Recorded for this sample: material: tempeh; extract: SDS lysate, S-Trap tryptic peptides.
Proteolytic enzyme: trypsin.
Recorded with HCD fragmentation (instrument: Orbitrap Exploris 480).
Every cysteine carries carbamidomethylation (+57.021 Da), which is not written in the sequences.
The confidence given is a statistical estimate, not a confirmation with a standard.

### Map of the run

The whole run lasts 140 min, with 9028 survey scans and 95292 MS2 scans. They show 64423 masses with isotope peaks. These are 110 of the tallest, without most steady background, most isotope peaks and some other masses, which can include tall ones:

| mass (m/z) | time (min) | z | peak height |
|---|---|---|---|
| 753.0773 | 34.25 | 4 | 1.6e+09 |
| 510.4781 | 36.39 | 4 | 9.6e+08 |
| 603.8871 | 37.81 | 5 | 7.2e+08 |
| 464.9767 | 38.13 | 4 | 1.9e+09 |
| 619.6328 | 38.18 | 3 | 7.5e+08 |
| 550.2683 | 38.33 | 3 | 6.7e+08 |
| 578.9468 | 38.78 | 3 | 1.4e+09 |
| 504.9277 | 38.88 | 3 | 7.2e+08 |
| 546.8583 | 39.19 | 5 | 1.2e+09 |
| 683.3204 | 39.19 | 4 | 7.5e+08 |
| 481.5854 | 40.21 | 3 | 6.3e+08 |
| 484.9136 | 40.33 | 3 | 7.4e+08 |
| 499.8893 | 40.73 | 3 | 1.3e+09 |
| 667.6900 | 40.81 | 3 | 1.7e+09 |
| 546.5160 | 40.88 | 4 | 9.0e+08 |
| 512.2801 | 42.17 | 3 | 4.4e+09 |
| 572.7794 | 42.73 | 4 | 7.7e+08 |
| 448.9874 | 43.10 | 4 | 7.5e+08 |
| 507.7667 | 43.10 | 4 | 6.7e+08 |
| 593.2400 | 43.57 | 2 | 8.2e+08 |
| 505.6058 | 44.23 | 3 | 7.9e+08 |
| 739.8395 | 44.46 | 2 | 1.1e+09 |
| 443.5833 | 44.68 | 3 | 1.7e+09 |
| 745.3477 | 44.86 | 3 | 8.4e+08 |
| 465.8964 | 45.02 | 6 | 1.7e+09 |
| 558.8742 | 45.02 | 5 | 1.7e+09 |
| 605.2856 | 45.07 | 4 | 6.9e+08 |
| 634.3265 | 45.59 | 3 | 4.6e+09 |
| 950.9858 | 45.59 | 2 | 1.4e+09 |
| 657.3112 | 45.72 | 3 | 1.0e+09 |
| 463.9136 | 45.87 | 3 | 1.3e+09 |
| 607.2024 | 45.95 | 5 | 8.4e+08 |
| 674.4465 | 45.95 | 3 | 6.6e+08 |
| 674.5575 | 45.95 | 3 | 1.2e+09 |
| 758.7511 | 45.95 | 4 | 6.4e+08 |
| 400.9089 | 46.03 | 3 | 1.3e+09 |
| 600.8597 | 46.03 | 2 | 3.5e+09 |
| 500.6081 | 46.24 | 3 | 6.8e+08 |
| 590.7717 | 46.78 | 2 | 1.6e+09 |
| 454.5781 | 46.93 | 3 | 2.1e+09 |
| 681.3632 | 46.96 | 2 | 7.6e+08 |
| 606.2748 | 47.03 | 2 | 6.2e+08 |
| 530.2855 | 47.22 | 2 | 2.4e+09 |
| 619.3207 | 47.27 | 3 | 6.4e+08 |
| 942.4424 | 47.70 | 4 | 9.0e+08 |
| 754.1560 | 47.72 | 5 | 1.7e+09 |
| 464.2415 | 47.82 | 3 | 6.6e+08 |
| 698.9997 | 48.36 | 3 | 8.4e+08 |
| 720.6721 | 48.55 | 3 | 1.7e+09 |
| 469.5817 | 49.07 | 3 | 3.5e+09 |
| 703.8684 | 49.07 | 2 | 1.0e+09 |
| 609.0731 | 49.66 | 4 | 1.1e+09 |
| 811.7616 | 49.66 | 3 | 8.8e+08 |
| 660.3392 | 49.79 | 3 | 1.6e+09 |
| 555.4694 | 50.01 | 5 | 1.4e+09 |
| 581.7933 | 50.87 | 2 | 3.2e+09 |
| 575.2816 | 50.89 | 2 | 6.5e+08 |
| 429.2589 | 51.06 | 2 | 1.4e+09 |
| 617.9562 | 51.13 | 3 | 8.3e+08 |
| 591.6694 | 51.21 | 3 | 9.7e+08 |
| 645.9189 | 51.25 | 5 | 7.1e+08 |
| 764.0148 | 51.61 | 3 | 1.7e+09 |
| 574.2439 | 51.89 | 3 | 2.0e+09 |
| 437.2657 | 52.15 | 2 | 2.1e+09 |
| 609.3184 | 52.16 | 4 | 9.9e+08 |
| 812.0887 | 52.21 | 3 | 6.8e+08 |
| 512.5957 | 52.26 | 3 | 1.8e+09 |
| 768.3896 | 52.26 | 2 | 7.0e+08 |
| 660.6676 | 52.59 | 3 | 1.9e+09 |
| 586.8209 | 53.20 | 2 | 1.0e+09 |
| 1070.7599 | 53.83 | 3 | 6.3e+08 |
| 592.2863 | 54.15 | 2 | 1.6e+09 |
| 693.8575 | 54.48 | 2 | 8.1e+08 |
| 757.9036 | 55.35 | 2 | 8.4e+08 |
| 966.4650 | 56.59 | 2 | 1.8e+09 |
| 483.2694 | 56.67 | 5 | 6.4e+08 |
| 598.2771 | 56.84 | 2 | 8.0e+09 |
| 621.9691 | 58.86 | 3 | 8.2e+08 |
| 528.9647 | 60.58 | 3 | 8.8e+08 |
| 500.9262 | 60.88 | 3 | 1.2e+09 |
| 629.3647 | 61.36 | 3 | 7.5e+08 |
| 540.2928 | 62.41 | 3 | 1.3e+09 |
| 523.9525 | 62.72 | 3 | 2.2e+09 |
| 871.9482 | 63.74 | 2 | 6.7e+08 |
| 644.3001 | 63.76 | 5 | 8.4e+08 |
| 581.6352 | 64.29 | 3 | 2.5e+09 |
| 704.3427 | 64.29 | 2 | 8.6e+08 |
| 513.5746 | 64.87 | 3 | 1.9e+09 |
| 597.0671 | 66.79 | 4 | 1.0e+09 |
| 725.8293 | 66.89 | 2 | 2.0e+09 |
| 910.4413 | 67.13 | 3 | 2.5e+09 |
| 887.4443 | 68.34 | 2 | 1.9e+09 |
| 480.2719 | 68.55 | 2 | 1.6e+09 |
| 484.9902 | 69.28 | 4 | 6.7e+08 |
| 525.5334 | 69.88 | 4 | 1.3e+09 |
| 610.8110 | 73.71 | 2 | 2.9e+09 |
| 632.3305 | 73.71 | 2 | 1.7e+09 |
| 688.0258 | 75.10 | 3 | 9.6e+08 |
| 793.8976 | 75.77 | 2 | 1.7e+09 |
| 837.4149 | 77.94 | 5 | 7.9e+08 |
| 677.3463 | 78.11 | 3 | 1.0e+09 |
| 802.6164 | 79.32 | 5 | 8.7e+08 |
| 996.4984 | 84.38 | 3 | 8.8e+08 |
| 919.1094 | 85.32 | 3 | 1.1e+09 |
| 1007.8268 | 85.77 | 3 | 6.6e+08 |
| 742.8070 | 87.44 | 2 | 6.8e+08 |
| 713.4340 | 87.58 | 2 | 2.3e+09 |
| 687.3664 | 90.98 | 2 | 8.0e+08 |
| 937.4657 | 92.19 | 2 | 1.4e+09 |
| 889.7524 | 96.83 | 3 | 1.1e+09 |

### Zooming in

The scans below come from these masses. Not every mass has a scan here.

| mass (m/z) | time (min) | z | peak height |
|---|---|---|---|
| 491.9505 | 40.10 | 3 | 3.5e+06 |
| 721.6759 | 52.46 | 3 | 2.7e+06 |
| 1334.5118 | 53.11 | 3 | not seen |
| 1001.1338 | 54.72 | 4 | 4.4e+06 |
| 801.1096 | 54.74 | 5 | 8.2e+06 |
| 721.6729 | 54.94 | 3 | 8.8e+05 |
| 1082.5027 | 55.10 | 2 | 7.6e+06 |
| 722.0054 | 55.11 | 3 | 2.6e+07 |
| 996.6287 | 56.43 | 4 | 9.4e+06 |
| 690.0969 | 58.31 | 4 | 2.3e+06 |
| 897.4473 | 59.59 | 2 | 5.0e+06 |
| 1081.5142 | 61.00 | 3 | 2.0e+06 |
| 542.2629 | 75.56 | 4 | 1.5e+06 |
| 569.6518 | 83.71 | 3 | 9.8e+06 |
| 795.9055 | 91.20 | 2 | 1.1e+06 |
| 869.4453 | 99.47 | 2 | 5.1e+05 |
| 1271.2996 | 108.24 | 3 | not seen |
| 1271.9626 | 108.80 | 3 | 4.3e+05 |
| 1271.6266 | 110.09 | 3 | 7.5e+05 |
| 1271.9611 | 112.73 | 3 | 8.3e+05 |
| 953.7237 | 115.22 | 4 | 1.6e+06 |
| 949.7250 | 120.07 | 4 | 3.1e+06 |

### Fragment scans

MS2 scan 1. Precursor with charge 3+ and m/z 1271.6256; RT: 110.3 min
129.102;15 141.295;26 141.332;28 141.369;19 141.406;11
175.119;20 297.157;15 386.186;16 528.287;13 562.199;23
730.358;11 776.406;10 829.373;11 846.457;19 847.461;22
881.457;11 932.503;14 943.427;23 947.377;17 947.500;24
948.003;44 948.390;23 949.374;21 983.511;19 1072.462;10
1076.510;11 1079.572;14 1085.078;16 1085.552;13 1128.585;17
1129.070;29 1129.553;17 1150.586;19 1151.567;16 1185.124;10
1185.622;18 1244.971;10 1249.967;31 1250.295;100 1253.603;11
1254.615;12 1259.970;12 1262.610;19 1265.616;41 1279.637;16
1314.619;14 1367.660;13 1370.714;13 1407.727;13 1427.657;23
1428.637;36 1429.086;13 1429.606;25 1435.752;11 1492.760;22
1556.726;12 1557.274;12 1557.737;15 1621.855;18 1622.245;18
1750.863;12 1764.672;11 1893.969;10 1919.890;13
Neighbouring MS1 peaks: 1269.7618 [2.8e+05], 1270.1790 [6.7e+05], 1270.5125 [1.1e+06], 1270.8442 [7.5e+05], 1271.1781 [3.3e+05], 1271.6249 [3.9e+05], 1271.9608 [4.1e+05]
Peptide matches: {"GKQQEEENEGSN[Deamidated]ILSGFAPEFLKEAFGVNM[Oxidation]QIVR": 0.25, "GKQQEEENEGSNILSGFAPEFLKEAFGVNM[Oxidation]QIVR as its M+1 isotope": 0.20, "another sequence or form": 0.55}
Either deamidation, or the instrument picked a heavier isotope.
Peaks accounted for (top candidate): y1 = 175.12, y6 = 776.41, y8 = 932.50, y9 = 1079.57, y10 = 1150.59, y11 = 1279.64, y12 = 1407.73, y16 = 1893.97, y16++ = 947.50, y19++ = 1085.08, y20++ = 1128.59, y21++ = 1185.12, y26++ = 1435.75, y27++ = 1492.76, y28++ = 1557.27, b7 = 829.37, b8 = 943.43, b9 = 1072.46, b14 = 1557.74, b18 = 1919.89, b25++ = 1367.66, y11-NH3 = 1262.61, b3-NH3 = 297.16, prec-CH4SO+++ = 1250.30, prec-H2O+++ = 1265.62, y16++ M+1 = 948.00, y21++ M+1 = 1185.62

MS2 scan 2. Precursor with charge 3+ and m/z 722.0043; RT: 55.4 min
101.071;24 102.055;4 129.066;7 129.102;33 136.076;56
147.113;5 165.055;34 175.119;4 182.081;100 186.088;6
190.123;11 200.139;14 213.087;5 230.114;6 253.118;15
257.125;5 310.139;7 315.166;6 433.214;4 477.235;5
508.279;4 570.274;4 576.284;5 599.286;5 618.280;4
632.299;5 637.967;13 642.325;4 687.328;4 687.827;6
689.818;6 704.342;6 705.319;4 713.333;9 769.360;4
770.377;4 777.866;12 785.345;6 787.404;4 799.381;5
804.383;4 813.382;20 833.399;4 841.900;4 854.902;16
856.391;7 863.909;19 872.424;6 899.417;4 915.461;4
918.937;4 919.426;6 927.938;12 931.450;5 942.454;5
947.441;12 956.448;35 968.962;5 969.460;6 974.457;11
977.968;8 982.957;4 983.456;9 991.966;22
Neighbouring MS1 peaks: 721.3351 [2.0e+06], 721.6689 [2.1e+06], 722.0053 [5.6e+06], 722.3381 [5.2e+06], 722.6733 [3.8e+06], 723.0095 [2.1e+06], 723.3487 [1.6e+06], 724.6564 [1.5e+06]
Peptide matches: {"AKDYGSYAQGRIN[Deamidated]EATQGAY": 0.90}
Peaks accounted for: y1 = 182.08, y2 = 253.12, y3 = 310.14, b2 = 200.14, b3 = 315.17, b7 = 785.35, b8 = 856.39, b11++ = 599.29, b13++ = 713.33, b14++ = 777.87, b15++ = 813.38, b16++ = 863.91, b17++ = 927.94, b18++ = 956.45, b19++ = 991.97, b13-H2O++ = 704.34, b15-H2O++ = 804.38, b16-H2O++ = 854.90, b17-H2O++ = 918.94, b17-NH3++ = 919.43, b18-H2O++ = 947.44, b19-H2O++ = 982.96, b19-NH3++ = 983.46, int(GA) = 129.07, int(QG) = 186.09, int(TQ) = 230.11, int(AQG) = 257.13, imm(Q) = 101.07, imm(E) = 102.06, imm(Y) = 136.08

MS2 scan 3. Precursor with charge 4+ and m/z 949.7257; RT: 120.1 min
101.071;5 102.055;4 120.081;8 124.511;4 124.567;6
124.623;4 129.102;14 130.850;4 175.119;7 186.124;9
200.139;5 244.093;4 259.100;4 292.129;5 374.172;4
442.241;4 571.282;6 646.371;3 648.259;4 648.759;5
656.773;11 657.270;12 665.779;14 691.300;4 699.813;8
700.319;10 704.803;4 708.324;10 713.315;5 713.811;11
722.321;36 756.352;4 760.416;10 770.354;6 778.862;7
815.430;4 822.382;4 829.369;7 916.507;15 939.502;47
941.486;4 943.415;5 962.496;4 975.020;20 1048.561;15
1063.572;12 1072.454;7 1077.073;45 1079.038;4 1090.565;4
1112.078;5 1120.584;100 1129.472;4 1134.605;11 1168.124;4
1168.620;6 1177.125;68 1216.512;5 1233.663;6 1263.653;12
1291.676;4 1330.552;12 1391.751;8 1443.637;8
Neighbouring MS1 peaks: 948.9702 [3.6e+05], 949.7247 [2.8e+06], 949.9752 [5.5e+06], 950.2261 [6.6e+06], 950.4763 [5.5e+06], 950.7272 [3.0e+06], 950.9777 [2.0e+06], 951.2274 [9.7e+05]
Peptide matches: {"GKQQEEENEGSNILSGFAPEFLKEAFGVNMQIVR": 0.99}
Peaks accounted for: y1 = 175.12, y5 = 646.37, y6 = 760.42, y8 = 916.51, y9 = 1063.57, y10 = 1134.61, y11 = 1263.65, y12 = 1391.75, y16++ = 939.50, y17++ = 975.02, y18++ = 1048.56, y19++ = 1077.07, y20++ = 1120.58, y21++ = 1177.13, y22++ = 1233.66, b2 = 186.12, b4 = 442.24, b5 = 571.28, b7 = 829.37, b8 = 943.42, b9 = 1072.45, b10 = 1129.47, b11 = 1216.51, b12 = 1330.55, b12++ = 665.78, b13 = 1443.64, b13++ = 722.32, b14++ = 778.86, b15++ = 822.38, y20-NH3++ = 1112.08, y21-H2O++ = 1168.12, y21-NH3++ = 1168.62, b12-H2O++ = 656.77, b12-NH3++ = 657.27, b13-H2O++ = 713.32, b13-NH3++ = 713.81, b14-NH3++ = 770.35, int(EN) = 244.09, int(SGF) = 292.13, int(PEF) = 374.17, imm(Q) = 101.07, imm(E) = 102.06, imm(F) = 120.08

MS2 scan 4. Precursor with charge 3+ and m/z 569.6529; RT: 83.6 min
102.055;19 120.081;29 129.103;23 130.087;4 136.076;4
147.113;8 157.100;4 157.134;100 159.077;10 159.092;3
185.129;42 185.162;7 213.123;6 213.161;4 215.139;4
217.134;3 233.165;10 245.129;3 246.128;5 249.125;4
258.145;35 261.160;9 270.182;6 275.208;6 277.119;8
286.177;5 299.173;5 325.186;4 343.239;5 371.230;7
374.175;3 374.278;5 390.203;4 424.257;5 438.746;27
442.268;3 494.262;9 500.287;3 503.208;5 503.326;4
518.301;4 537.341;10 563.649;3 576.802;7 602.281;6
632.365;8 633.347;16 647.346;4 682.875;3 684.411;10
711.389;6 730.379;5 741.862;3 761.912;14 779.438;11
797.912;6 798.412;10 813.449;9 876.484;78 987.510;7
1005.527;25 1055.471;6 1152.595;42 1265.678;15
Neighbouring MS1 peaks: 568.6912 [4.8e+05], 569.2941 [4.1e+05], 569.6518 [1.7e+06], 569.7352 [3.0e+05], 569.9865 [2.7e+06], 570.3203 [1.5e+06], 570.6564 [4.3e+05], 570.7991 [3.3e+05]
Peptide matches: {"ALTGVIFEPFEEVKK": 0.99}
Peaks accounted for: y1 = 147.11, y2 = 275.21, y3 = 374.28, y5 = 632.37, y6 = 779.44, y7 = 876.48, y7++ = 438.75, y8 = 1005.53, y9 = 1152.60, y9++ = 576.80, y10 = 1265.68, y10++ = 633.35, y11++ = 682.88, y12++ = 711.39, y13++ = 761.91, b2 = 185.13, b3 = 286.18, b5 = 442.27, y1-H2O = 129.10, y1-NH3 = 130.09, y8-H2O = 987.51, y8-H2O++ = 494.26, b4-H2O = 325.19, b5-H2O = 424.26, b6-H2O = 537.34, b7-H2O = 684.41, b8-H2O = 813.45, a2 = 157.13, prec-H2O+++ = 563.65, int(TG) = 159.08, int(VI) = 213.16, int(LT) = 215.14, int(PF-CO) = 217.13, int(IF-CO) = 233.17, int(PF) = 245.13, int(FE-CO) = 249.13, int(TGV) = 258.15, int(IF) = 261.16, int(GVI) = 270.18, int(FE) = 277.12, int(LTGV) = 371.23, int(IFE) = 390.20, int(PFEEV) = 602.28, int(PFEEVK) = 730.38, imm(E) = 102.06, imm(F) = 120.08

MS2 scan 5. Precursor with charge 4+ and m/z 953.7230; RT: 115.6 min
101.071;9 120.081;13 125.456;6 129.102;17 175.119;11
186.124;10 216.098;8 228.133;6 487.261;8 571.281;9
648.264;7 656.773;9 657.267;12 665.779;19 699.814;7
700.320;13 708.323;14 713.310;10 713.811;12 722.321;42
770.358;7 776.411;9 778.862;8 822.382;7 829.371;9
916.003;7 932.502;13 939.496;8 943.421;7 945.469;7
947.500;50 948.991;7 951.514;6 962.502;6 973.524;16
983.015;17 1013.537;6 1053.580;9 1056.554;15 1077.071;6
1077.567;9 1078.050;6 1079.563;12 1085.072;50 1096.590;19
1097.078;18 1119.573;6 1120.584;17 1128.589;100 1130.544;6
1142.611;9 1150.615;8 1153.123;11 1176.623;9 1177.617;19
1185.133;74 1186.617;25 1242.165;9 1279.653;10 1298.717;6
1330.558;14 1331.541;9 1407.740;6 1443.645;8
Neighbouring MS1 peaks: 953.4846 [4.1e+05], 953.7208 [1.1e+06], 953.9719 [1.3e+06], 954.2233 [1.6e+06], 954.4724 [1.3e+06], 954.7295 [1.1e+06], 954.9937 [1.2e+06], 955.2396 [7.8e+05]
Relative to scan 3, the neutral mass is about 15.99 Da heavier. Recurring here: that scan's b8, b12, b12++, b13, b13++, b14++, b15++ and y1. Moved by the same mass: that scan's y6 to 776.41, y8 to 932.50, y9 to 1079.56, y10 to 1150.62, y11 to 1279.65.
Peptide matches: {"GKQQEEENEGSNILSGFAPEFLKEAFGVNM[Oxidation]QIVR": 0.99}
Peaks accounted for: y1 = 175.12, y6 = 776.41, y8 = 932.50, y9 = 1079.56, y10 = 1150.62, y11 = 1279.65, y12 = 1407.74, y16++ = 947.50, y17++ = 983.02, y18++ = 1056.55, y19++ = 1085.07, y20++ = 1128.59, y21++ = 1185.13, b2 = 186.12, b5 = 571.28, b6 = 700.32, b7 = 829.37, b8 = 943.42, b12 = 1330.56, b12++ = 665.78, b13 = 1443.65, b13++ = 722.32, b14++ = 778.86, b15++ = 822.38, y20-H2O++ = 1119.57, y21-CH4SO++ = 1153.12, y21-NH3++ = 1176.62, b12-H2O++ = 656.77, b12-NH3++ = 657.27, b13-H2O++ = 713.31, b13-NH3++ = 713.81, b14-NH3++ = 770.36, int(NI) = 228.13, imm(Q) = 101.07, imm(F) = 120.08

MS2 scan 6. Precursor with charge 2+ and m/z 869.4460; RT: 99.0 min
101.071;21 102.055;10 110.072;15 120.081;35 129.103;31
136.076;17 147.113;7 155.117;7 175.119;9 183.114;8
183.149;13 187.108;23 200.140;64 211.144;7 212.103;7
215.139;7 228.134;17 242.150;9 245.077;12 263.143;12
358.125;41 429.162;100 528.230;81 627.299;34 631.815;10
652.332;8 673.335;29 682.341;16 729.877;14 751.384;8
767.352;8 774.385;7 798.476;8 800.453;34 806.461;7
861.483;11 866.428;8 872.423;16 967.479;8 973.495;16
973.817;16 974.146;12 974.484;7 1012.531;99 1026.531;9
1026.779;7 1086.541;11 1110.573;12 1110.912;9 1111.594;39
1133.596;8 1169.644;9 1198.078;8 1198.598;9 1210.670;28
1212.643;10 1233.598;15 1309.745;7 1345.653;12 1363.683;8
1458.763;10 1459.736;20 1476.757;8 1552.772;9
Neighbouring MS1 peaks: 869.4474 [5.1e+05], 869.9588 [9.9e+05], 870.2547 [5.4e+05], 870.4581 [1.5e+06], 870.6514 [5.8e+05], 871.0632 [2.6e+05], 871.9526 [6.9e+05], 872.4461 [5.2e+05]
Peptide matches: {"[Acetyl]-ADEAVVVPDPTQIDVK": 0.90}
Peaks accounted for: y1 = 147.11, y7 = 800.45, y9 = 1012.53, y10 = 1111.59, y11 = 1210.67, y12 = 1309.75, b3 = 358.13, b4 = 429.16, b5 = 528.23, b6 = 627.30, y1-H2O = 129.10, int(PDPTQI) = 652.33, imm(Q) = 101.07, imm(E) = 102.06

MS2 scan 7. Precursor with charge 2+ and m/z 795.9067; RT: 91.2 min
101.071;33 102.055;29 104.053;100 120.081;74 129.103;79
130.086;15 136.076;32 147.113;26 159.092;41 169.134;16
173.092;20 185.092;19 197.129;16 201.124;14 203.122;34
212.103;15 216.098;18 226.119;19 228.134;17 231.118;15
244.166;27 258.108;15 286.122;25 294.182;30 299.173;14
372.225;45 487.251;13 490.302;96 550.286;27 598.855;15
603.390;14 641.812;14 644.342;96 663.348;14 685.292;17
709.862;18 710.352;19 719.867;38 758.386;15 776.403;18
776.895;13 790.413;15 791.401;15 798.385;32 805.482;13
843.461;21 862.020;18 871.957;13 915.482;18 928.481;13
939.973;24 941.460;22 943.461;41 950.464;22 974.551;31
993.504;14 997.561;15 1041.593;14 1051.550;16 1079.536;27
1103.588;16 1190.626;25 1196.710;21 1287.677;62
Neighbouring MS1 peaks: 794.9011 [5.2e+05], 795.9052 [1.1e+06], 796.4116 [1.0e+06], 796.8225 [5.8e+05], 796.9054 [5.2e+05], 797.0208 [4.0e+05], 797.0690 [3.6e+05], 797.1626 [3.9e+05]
Peptide matches: {"ATMPSEGWQIPVFK": 0.99}
Peaks accounted for: y1 = 147.11, y2 = 294.18, y4 = 490.30, y5 = 603.39, y8 = 974.55, y9 = 1103.59, y10 = 1190.63, y11 = 1287.68, y11++ = 644.34, y12++ = 709.86, b2 = 173.09, y1-H2O = 129.10, y1-NH3 = 130.09, b3-H2O = 286.12, int(PSEGWQ) = 685.29, imm(Q) = 101.07, imm(E) = 102.06, imm(M) = 104.05, imm(F) = 120.08, imm(W) = 159.09
Likely interfering peptide: RFYLAGNQEQEFLQYQPQK (3+, m/z 796.40): y3 = 372.23, y5 = 663.35, y6 = 791.40, b9 = 1079.54

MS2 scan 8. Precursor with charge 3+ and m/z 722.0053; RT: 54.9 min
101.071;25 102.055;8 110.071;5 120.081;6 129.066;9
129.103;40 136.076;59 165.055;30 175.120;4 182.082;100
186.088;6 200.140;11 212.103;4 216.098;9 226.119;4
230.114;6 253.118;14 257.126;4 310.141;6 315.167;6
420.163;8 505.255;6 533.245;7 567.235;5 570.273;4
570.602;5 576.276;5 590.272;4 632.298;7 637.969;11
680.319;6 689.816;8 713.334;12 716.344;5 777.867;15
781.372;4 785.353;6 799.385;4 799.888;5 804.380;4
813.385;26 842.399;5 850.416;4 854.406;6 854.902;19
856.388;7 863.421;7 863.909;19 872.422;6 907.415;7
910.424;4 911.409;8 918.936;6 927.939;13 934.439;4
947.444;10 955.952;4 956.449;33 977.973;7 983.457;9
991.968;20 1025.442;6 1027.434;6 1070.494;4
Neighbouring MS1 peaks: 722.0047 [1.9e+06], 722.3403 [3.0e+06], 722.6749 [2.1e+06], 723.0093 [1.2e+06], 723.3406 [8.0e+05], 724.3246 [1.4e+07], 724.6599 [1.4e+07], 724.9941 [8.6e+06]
The same precursor as scan 2 and at about the same time. Shared peaks include that scan's b15++, b16++, b17++, b18++, b19++, y1, y2 and y3.
Peptide matches: {"AKDYGSYAQGRIN[Deamidated]EATQGAY": 0.70, "AKDYGSYAQ[Deamidated]GRINEATQGAY": 0.25}
Same sequence; the site is what is uncertain.
Peaks accounted for (top candidate): y1 = 182.08, y2 = 253.12, y3 = 310.14, b2 = 200.14, b3 = 315.17, b7 = 785.35, b8 = 856.39, b14++ = 777.87, b15++ = 813.39, b16++ = 863.91, b17++ = 927.94, b18++ = 956.45, b19++ = 991.97, b15-H2O++ = 804.38, b16-H2O++ = 854.90, b17-H2O++ = 918.94, b18-H2O++ = 947.44, b19-NH3++ = 983.46, int(GA) = 129.07, int(QG) = 186.09, int(TQ-H2O) = 212.10, int(TQ) = 230.11, int(AQG) = 257.13, imm(Q) = 101.07, imm(E) = 102.06, imm(Y) = 136.08

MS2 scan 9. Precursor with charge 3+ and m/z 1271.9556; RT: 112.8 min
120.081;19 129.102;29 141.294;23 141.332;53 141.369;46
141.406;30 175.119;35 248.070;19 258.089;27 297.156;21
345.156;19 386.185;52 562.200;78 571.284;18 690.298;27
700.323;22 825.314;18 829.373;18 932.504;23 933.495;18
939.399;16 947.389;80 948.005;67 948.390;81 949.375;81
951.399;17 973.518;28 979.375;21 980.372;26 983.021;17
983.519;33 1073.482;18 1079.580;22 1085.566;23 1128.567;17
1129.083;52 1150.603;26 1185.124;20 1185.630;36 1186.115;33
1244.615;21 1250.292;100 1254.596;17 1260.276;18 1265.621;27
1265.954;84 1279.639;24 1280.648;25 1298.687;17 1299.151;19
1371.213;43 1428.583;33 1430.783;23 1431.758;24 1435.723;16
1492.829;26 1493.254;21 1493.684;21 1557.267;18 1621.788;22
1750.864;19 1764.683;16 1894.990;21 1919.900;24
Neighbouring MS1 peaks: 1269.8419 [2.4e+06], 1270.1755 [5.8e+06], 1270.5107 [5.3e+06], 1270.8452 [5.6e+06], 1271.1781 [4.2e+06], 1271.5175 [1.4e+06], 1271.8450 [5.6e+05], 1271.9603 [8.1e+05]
Peptide matches: {"GKQQEEEN[Deamidated]EGSNILSGFAPEFLKEAFGVN[Deamidated]M[Oxidation]QIVR": 0.35, "GKQQEEENEGSNILSGFAPEFLKEAFGVN[Deamidated]M[Oxidation]QIVR as its M+1 isotope": 0.35, "GKQQEEEN[Deamidated]EGSNILSGFAPEFLKEAFGVNM[Oxidation]Q[Deamidated]IVR": 0.15}
Peaks accounted for (top candidate): y1 = 175.12, y8 = 933.50, y11 = 1280.65, y16 = 1894.99, y16++ = 948.01, y17++ = 983.52, y19++ = 1085.57, y20++ = 1129.08, y21++ = 1185.63, y23++ = 1299.15, y25++ = 1371.21, y26++ = 1435.72, y27++ = 1493.25, y31++ = 1750.86, b5 = 571.28, b6 = 700.32, b7 = 829.37, b18 = 1919.90, b20++ = 1073.48, b3-NH3 = 297.16, prec-H2O+++ = 1265.95, imm(F) = 120.08

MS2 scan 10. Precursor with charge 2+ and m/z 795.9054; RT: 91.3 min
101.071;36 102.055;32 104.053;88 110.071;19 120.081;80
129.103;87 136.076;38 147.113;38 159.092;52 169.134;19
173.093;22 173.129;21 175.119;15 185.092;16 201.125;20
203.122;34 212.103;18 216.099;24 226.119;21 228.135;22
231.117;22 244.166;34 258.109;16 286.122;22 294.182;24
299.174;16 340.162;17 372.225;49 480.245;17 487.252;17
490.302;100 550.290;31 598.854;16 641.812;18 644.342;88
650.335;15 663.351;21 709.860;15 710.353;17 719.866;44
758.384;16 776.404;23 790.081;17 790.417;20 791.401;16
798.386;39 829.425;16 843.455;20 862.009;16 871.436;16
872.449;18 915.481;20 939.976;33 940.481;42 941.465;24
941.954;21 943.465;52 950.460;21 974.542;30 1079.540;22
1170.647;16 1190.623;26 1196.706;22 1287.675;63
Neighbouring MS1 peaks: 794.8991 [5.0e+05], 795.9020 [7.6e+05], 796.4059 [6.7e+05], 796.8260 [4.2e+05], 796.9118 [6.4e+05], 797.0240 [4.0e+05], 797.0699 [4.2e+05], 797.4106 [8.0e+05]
Same precursor as scan 7 and at about the same time. Recurring here: scan 7's y1, y2, y4, y8, y10, y11, y11++ and y12++.
Peptide matches: {"ATMPSEGWQIPVFK": 0.99}
Peaks accounted for: y1 = 147.11, y2 = 294.18, y4 = 490.30, y8 = 974.54, y10 = 1190.62, y11 = 1287.68, y11++ = 644.34, y12++ = 709.86, b2 = 173.09, y1-H2O = 129.10, b3-H2O = 286.12, imm(Q) = 101.07, imm(E) = 102.06, imm(M) = 104.05, imm(F) = 120.08, imm(W) = 159.09

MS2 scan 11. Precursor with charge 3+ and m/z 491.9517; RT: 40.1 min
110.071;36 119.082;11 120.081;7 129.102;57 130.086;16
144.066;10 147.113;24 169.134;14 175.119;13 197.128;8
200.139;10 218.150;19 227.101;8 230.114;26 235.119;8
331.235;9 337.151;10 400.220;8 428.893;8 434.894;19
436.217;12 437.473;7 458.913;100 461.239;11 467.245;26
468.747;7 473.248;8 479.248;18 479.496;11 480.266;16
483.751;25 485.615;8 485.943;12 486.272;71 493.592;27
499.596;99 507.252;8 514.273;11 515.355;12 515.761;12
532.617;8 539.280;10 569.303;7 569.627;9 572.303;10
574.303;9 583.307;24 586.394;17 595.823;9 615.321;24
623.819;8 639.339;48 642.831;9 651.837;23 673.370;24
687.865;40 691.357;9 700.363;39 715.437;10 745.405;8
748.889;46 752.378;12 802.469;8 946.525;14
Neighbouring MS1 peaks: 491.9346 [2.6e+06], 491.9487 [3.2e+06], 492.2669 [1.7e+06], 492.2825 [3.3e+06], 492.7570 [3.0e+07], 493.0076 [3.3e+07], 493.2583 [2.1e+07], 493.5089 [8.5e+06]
Peptide matches: {"KGDKVGSSEAALLAK": 0.90}
Peaks accounted for: y1 = 147.11, y2 = 218.15, y3 = 331.24, y5 = 515.36, y6 = 586.39, y7 = 715.44, y8 = 802.47, y10 = 946.53, y14++ = 673.37, b11++ = 515.76, b12++ = 572.30, y1-H2O = 129.10, y1-NH3 = 130.09, y2-H2O = 200.14, b9-NH3++ = 436.22, b11-NH3++ = 507.25, prec-H2O+++ = 485.94, prec-NH3+++ = 486.27, int(GDKV) = 400.22

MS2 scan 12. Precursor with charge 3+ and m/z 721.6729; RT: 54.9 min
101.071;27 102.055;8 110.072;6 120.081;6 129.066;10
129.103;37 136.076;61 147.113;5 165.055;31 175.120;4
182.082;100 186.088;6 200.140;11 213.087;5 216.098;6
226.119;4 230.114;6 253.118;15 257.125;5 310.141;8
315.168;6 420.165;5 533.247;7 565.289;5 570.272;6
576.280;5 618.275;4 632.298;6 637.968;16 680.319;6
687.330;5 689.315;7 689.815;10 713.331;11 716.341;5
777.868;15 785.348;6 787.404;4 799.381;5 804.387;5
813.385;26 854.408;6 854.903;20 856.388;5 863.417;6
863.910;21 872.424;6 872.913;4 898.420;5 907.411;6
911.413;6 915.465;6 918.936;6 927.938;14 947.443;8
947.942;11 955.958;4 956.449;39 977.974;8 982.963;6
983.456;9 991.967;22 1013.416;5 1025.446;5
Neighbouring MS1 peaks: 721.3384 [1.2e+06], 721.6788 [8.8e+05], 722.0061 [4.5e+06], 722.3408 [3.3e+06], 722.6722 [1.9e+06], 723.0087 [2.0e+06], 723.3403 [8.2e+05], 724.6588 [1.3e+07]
Compared with scan 2, the neutral mass is about 0.99 Da lighter. The peaks in common include scan 2's b2, b3, b7, b8, y1, y2 and y3. Moved by the same mass, divided by the ion's charge: that scan's b16++ to 863.42, b18++ to 955.96.
Peptide matches: {"AKDYGSYAQGRINEATQGAY": 0.90}
Peaks accounted for: y1 = 182.08, y2 = 253.12, y3 = 310.14, b2 = 200.14, b3 = 315.17, b7 = 785.35, b8 = 856.39, b16++ = 863.42, b18++ = 955.96, b16-H2O++ = 854.41, b16-NH3++ = 854.90, b17-NH3++ = 918.94, b18-NH3++ = 947.44, b19-NH3++ = 982.96, int(AQG) = 257.13, imm(Q) = 101.07, imm(E) = 102.06, imm(Y) = 136.08, b18-NH3++ M+1 = 947.94

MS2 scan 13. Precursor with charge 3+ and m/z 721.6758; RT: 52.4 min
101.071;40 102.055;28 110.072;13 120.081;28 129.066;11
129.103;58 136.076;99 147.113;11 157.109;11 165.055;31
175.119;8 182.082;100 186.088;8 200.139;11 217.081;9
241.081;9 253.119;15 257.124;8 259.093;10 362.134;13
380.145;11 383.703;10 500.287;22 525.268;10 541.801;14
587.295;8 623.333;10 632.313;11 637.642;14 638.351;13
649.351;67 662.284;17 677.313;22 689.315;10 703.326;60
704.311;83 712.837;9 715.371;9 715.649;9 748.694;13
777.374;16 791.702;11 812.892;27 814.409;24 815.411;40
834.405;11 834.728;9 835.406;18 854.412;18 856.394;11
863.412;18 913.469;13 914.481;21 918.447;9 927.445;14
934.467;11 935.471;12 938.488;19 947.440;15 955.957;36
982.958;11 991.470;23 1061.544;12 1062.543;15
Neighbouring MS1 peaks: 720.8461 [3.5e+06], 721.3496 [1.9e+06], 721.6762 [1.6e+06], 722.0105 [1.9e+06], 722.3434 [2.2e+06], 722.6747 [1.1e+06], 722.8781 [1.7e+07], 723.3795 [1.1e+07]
The same precursor as scan 12, but 2 min earlier. The peaks in common include scan 12's b2, b16++, b18++, y1 and y2.
Peptide matches: {"AKDYGSYAQGRINEATQGAY": 0.90}
Peaks accounted for: y1 = 182.08, y2 = 253.12, b2 = 200.14, b14++ = 777.37, b15++ = 812.89, b16++ = 863.41, b17++ = 927.45, b18++ = 955.96, b19++ = 991.47, b16-H2O++ = 854.41, b17-H2O++ = 918.45, b18-NH3++ = 947.44, b19-NH3++ = 982.96, int(AQG) = 257.12, imm(Q) = 101.07, imm(E) = 102.06, imm(Y) = 136.08

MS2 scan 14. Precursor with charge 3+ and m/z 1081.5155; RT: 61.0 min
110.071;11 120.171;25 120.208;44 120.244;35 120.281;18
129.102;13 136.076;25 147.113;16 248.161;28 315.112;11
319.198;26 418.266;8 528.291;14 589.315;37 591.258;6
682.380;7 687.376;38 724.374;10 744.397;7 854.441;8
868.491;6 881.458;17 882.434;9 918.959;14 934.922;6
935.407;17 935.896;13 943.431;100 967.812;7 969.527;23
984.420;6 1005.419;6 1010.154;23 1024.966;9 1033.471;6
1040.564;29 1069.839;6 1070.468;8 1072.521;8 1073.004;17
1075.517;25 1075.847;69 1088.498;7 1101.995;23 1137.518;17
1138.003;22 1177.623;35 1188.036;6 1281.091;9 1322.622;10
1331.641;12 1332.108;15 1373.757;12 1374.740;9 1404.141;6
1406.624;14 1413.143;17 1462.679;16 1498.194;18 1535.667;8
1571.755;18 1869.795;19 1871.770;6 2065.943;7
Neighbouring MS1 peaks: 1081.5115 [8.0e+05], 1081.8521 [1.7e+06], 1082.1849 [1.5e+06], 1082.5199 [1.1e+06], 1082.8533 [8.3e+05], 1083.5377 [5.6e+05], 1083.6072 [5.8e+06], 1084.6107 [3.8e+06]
Peptide matches: {"VDEYGNVERQTDEYGNPVHATSVTYVATK": 0.90}
Peaks accounted for: y1 = 147.11, y2 = 248.16, y3 = 319.20, y4 = 418.27, y6 = 682.38, y8 = 868.49, y9 = 969.53, y10 = 1040.56, y11 = 1177.62, y11++ = 589.32, y13 = 1373.76, y13++ = 687.38, y14++ = 744.40, y16++ = 854.44, y17++ = 918.96, y27+++ = 1010.15, b12 = 1406.62, b13 = 1535.67, b16 = 1869.80, b16++ = 935.41, b18 = 2065.94, b18++ = 1033.47, b19++ = 1102.00, b20++ = 1137.52, b21++ = 1188.04, b23++ = 1281.09, b25++ = 1413.14, b26++ = 1462.68, b27++ = 1498.19, y1-H2O = 129.10, y24-NH3++ = 1331.64, b24-H2O++ = 1322.62, b25-H2O++ = 1404.14, prec-H2O+++ = 1075.52, prec-NH3+++ = 1075.85, imm(H) = 110.07, imm(Y) = 136.08

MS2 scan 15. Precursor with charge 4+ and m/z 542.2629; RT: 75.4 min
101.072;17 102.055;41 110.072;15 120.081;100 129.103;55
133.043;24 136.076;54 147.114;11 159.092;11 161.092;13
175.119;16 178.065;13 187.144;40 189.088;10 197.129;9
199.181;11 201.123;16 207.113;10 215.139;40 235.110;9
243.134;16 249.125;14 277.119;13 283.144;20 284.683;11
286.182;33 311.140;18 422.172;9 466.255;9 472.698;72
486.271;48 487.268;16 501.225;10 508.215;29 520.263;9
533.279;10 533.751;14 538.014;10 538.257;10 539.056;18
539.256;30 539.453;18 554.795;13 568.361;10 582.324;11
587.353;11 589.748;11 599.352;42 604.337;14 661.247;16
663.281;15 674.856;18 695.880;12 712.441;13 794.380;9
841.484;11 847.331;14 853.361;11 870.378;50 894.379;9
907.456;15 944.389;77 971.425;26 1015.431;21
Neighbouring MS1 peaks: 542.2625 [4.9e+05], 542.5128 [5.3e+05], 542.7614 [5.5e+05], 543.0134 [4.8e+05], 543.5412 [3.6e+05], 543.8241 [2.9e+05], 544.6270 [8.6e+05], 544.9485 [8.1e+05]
Peptide matches: {"SGKNVLLEFYAPWCGHCK": 0.99}
Peaks accounted for: y1 = 147.11, y4 = 501.23, y5 = 661.25, y6 = 847.33, y7 = 944.39, y7++ = 472.70, y8 = 1015.43, y8++ = 508.22, y9++ = 589.75, y10++ = 663.28, b5 = 486.27, b6 = 599.35, b7 = 712.44, b8 = 841.48, y1-H2O = 129.10, b6-NH3 = 582.32, prec-NH3++++ = 538.01, int(YA-CO) = 207.11, int(LE-CO) = 215.14, int(YA) = 235.11, int(LE) = 243.13, int(EF-CO) = 249.13, int(EF) = 277.12, int(FY-CO) = 283.14, int(FY) = 311.14, imm(E) = 102.06, imm(H) = 110.07, imm(F) = 120.08, imm(C(cam)) = 133.04, imm(Y) = 136.08, imm(W) = 159.09

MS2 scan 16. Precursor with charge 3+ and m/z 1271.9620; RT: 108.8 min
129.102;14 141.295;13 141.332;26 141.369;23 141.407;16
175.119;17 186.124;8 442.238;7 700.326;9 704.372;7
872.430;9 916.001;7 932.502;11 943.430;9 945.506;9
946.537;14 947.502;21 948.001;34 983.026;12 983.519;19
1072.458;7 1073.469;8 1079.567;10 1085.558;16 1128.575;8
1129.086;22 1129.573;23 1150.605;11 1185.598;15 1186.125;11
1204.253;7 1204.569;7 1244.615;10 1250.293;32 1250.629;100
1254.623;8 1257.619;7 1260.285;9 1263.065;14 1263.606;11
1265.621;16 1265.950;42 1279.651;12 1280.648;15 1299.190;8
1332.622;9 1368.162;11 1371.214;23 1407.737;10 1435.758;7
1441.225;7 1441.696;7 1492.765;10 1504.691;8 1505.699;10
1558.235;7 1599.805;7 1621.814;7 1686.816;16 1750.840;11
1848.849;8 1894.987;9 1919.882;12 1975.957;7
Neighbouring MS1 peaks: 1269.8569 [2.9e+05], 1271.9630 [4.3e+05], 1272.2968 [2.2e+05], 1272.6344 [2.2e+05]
Peptide matches: {"GKQQEEENEGSN[Deamidated]ILSGFAPEFLKEAFGVNM[Oxidation]QIVR as its M+1 isotope": 0.80, "another sequence or form": 0.20}
Peaks accounted for: y1 = 175.12, y8 = 932.50, y9 = 1079.57, y10 = 1150.61, y11 = 1279.65, y12 = 1407.74, y12++ = 704.37, y16++ = 947.50, y17++ = 983.03, y20++ = 1128.58, y23++ = 1299.19, y25++ = 1371.21, y27++ = 1492.77, y29++ = 1621.81, b2 = 186.12, b4 = 442.24, b6 = 700.33, b8 = 943.43, b9 = 1072.46, b17 = 1848.85, b18 = 1919.88, b20++ = 1073.47, prec-CH4SO+++ = 1250.29, prec-H2O+++ = 1265.62, prec-NH3+++ = 1265.95, y16++ M+1 = 948.00, y17++ M+1 = 983.52, y20++ M+1 = 1129.09, prec-CH4SO+++ M+1 = 1250.63, y11 M+1 = 1280.65

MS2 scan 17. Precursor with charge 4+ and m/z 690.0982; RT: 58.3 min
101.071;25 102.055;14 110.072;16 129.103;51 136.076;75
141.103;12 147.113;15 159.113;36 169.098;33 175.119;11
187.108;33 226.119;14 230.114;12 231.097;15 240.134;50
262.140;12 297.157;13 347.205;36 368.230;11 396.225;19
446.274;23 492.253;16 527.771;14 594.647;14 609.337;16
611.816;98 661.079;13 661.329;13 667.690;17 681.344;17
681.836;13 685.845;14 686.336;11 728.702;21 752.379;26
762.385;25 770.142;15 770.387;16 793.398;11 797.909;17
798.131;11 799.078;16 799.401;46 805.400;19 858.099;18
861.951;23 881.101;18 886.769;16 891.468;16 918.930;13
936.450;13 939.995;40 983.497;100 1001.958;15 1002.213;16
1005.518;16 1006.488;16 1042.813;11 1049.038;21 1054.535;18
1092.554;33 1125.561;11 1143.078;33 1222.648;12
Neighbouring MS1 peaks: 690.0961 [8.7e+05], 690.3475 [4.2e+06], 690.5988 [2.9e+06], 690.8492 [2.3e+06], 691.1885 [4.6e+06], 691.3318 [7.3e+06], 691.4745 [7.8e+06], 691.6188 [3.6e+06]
Peptide matches: {"VSGTQTSSMGVEQDKGVSVKDYLVDK": 0.90}
Peaks accounted for: y1 = 147.11, y2 = 262.14, y6 = 752.38, y15++ = 861.95, y17++ = 940.00, y18++ = 1005.52, y19++ = 1049.04, y20++ = 1092.55, y20+++ = 728.70, y21++ = 1143.08, y21+++ = 762.39, y25+++ = 886.77, b2 = 187.11, y1-H2O = 129.10, b2-H2O = 169.10, b3-H2O = 226.12, a2 = 159.11, prec-NH3++++ = 685.85, imm(Q) = 101.07, imm(E) = 102.06, imm(Y) = 136.08

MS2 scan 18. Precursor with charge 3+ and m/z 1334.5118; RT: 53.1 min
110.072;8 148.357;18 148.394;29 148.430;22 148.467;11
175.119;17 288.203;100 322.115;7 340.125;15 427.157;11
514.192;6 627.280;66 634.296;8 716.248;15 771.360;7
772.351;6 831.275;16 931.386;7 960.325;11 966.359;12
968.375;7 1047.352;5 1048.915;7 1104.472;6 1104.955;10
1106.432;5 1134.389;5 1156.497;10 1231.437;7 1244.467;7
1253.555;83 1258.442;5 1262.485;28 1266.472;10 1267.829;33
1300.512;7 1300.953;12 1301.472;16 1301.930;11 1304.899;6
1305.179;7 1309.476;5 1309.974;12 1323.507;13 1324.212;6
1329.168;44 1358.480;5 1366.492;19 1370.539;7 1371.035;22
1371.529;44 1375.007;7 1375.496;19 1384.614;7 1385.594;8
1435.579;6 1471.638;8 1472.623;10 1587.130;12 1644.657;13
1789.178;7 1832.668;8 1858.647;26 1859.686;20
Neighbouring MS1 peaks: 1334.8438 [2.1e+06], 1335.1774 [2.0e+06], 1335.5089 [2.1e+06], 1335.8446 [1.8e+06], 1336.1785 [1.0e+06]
Peptide matches: {"SDHSSSDDESSKPCCDLCMCTASMPPQCHCADIR": 0.99}
Peaks accounted for: y1 = 175.12, y2 = 288.20, y5 = 634.30, y6 = 771.36, y7 = 931.39, y9 = 1156.50, y10 = 1253.56, y10++ = 627.28, y11 = 1384.61, y12 = 1471.64, y18++ = 1104.47, y22++ = 1370.54, b3 = 340.13, b4 = 427.16, b5 = 514.19, b7 = 716.25, b8 = 831.28, b9 = 960.33, b10 = 1047.35, b11 = 1134.39, b12 = 1262.49, b23++ = 1309.48, b24++ = 1375.01, b3-H2O = 322.12, b12-H2O = 1244.47, b23-NH3++ = 1300.95, b24-NH3++ = 1366.49, imm(H) = 110.07, b23++ M+1 = 1309.97

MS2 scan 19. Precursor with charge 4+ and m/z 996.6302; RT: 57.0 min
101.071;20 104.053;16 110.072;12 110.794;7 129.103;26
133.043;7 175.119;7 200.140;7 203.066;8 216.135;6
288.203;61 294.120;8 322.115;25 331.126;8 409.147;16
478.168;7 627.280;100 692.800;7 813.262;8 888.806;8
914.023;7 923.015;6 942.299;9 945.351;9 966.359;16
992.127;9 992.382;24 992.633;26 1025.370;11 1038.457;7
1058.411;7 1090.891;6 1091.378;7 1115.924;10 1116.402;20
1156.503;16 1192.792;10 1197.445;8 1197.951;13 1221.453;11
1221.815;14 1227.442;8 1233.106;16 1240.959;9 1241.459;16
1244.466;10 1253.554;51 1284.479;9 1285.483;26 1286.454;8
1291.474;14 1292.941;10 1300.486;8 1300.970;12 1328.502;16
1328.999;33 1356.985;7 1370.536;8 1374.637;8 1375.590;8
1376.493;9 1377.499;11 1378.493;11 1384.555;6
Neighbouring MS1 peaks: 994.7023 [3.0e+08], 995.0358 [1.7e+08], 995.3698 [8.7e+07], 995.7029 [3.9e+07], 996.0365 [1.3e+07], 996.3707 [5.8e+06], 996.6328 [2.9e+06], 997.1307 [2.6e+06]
Peptide matches: {"S[Dehydrated]DHSSSDDESSKPCCDLCMCTASMPPQCHCADIR": 0.15, "SDHS[Dehydrated]SSDDESSKPCCDLCMCTASMPPQCHCADIR": 0.10, "SD[Dehydrated]HSSSDDESSKPCCDLCMCTASMPPQCHCADIR": 0.10, "another sequence or form": 0.65}
Same sequence; the site is what is uncertain.
Peaks accounted for (top candidate): y1 = 175.12, y2 = 288.20, y9 = 1156.50, y10 = 1253.55, y10++ = 627.28, y11++ = 692.80, y22++ = 1370.54, y22+++ = 914.02, b3 = 322.12, b4 = 409.15, b8 = 813.26, b9 = 942.30, b12 = 1244.47, b16++ = 888.81, b17++ = 945.35, b18++ = 1025.37, b19++ = 1090.89, b5-H2O = 478.17, b12-NH3 = 1227.44, b24-H2O++ = 1356.99, a3 = 294.12, prec-H2O++++ = 992.13, prec-NH3++++ = 992.38, prec+++ = 1328.50, int(SD) = 203.07, int(SK) = 216.14, imm(Q) = 101.07, imm(M) = 104.05, imm(H) = 110.07, imm(C(cam)) = 133.04, prec-NH3++++ M+1 = 992.63

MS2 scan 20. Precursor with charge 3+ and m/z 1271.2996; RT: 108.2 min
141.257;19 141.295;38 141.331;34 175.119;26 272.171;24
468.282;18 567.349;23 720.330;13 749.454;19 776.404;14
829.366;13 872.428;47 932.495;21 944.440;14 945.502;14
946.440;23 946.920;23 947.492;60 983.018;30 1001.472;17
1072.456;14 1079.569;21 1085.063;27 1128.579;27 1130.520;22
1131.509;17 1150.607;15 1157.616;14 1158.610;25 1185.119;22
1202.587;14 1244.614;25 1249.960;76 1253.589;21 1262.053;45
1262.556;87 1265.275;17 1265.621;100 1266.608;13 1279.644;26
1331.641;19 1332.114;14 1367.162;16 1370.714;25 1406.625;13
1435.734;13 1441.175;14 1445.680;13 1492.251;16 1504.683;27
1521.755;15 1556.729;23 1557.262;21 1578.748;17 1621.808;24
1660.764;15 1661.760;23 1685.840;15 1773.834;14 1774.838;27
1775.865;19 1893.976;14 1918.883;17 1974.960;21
The same neutral mass as scan 5, in a different charge state, but 7 min earlier. Recurring here: scan 5's y9, y10, y11, y16++, y17++, y19++, y20++ and y21++.
Peptide matches: {"GKQQEEENEGSNILSGFAPEFLKEAFGVNM[Oxidation]QIVR": 0.90}
Peaks accounted for: y1 = 175.12, y6 = 776.40, y8 = 932.50, y9 = 1079.57, y10 = 1150.61, y11 = 1279.64, y16 = 1893.98, y16++ = 947.49, y17++ = 983.02, y19++ = 1085.06, y20++ = 1128.58, y21++ = 1185.12, y25++ = 1370.71, y27++ = 1492.25, y30++ = 1685.84, b7 = 829.37, b9 = 1072.46, b14 = 1556.73, b18 = 1918.88, b24++ = 1331.64, b25++ = 1367.16, prec-CH4SO+++ = 1249.96, prec-H2O+++ = 1265.28, prec-NH3+++ = 1265.62

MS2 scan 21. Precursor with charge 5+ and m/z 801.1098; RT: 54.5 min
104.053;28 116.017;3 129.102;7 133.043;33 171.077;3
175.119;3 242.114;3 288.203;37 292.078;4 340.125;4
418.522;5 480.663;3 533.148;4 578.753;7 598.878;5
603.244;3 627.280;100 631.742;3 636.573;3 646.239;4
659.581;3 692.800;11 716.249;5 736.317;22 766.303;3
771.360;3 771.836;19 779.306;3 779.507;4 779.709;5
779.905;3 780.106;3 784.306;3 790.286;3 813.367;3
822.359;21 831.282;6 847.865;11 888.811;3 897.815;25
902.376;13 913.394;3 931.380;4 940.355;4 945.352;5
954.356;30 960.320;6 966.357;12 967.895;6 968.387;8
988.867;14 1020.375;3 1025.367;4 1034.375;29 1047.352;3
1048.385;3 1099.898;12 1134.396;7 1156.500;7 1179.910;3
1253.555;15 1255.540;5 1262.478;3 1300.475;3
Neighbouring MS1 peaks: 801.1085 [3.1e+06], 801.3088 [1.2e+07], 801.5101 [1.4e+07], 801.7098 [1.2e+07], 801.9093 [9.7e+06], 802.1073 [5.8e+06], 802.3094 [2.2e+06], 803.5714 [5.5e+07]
Same neutral mass as scan 18, in a different charge state. Shared peaks include scan 18's b12, y1, y2, y6, y7, y9, y10 and y10++.
Peptide matches: {"SDHSSSDDESSKPCCDLCMCTASMPPQCHCADIR": 0.99}
Peaks accounted for: y1 = 175.12, y2 = 288.20, y6 = 771.36, y7 = 931.38, y9 = 1156.50, y9++ = 578.75, y10 = 1253.56, y10++ = 627.28, y10+++ = 418.52, y11++ = 692.80, y12++ = 736.32, y13++ = 771.84, y14++ = 822.36, y15++ = 902.38, y16++ = 967.90, b3 = 340.13, b7 = 716.25, b8 = 831.28, b9 = 960.32, b9++ = 480.66, b10 = 1047.35, b12 = 1262.48, b12++ = 631.74, b16++ = 897.82, b16+++ = 598.88, b17++ = 954.36, b17+++ = 636.57, b18++ = 1034.38, b19++ = 1099.90, b20++ = 1179.91, b16-H2O++ = 888.81, b17-H2O++ = 945.35, b18-H2O++ = 1025.37, int(CM) = 292.08, int(PCCD) = 533.15, imm(M) = 104.05, imm(C(cam)) = 133.04

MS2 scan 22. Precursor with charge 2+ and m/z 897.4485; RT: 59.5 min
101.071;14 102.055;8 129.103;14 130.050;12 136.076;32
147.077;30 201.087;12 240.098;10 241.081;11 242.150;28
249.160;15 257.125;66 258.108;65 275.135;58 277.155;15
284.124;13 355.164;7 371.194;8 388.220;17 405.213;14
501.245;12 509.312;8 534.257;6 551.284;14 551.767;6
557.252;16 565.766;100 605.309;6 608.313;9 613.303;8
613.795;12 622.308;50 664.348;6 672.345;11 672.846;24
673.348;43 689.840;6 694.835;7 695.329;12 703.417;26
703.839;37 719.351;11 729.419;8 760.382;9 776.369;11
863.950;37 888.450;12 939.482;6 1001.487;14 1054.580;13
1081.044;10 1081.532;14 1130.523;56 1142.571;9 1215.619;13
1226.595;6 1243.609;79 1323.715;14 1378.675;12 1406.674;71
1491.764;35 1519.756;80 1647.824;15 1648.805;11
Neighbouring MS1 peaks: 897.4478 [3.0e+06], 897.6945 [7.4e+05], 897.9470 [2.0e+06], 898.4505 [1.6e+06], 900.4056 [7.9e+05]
Peptide matches: {"RPSYTNGPQEIYIQQ": 0.99}
Peaks accounted for: y1 = 147.08, y2 = 275.14, y3 = 388.22, y4 = 551.28, b5 = 605.31, b6 = 719.35, b7 = 776.37, b9 = 1001.49, b9++ = 501.25, b10 = 1130.52, b10++ = 565.77, b11 = 1243.61, b11++ = 622.31, b12 = 1406.67, b12++ = 703.84, b13 = 1519.76, b13++ = 760.38, b14 = 1647.82, y1-NH3 = 130.05, y2-H2O = 257.13, y2-NH3 = 258.11, y3-NH3 = 371.19, y4-NH3 = 534.26, b10-NH3++ = 557.25, b11-H2O++ = 613.30, b11-NH3++ = 613.80, b12-H2O++ = 694.84, b12-NH3++ = 695.33, a11 = 1215.62, a12 = 1378.68, a13 = 1491.76, int(IQ) = 242.15, int(IY-CO) = 249.16, int(IY) = 277.16, int(PQE) = 355.16, int(YIQ) = 405.21, imm(Q) = 101.07, imm(E) = 102.06, imm(Y) = 136.08

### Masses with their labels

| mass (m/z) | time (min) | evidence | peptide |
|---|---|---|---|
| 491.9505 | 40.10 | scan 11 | KGDKVGSSEAALLAK |
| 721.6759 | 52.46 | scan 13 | AKDYGSYAQGRINEATQGAY |
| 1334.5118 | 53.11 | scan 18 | SDHSSSDDESSKPCCDLCMCTASMPPQCHCADIR |
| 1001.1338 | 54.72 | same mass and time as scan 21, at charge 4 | SDHSSSDDESSKPCCDLCMCTASMPPQCHCADIR |
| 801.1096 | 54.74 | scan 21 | SDHSSSDDESSKPCCDLCMCTASMPPQCHCADIR |
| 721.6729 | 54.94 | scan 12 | AKDYGSYAQGRINEATQGAY |
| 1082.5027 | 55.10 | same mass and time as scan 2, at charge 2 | AKDYGSYAQGRIN[Deamidated]EATQGAY |
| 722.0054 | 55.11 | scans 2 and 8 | AKDYGSYAQGRIN[Deamidated]EATQGAY |
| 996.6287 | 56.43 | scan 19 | S[Dehydrated]DHSSSDDESSKPCCDLCMCTASMPPQCHCADIR (only a guess) |
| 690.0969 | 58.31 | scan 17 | VSGTQTSSMGVEQDKGVSVKDYLVDK |
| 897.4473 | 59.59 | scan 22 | RPSYTNGPQEIYIQQ |
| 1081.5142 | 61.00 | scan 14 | VDEYGNVERQTDEYGNPVHATSVTYVATK |
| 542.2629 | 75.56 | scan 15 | SGKNVLLEFYAPWCGHCK |
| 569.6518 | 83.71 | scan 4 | ALTGVIFEPFEEVKK |
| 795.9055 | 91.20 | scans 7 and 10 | ATMPSEGWQIPVFK |
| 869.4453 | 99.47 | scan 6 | [Acetyl]-ADEAVVVPDPTQIDVK |
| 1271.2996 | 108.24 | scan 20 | GKQQEEENEGSNILSGFAPEFLKEAFGVNM[Oxidation]QIVR |
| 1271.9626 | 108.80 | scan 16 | GKQQEEENEGSN[Deamidated]ILSGFAPEFLKEAFGVNM[Oxidation]QIVR as its M+1 isotope (uncertain) |
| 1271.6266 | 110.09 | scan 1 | GKQQEEENEGSN[Deamidated]ILSGFAPEFLKEAFGVNM[Oxidation]QIVR (only a guess) |
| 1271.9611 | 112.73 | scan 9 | GKQQEEEN[Deamidated]EGSNILSGFAPEFLKEAFGVN[Deamidated]M[Oxidation]QIVR (modification uncertain) |
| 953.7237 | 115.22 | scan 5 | GKQQEEENEGSNILSGFAPEFLKEAFGVNM[Oxidation]QIVR |
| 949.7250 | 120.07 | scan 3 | GKQQEEENEGSNILSGFAPEFLKEAFGVNMQIVR |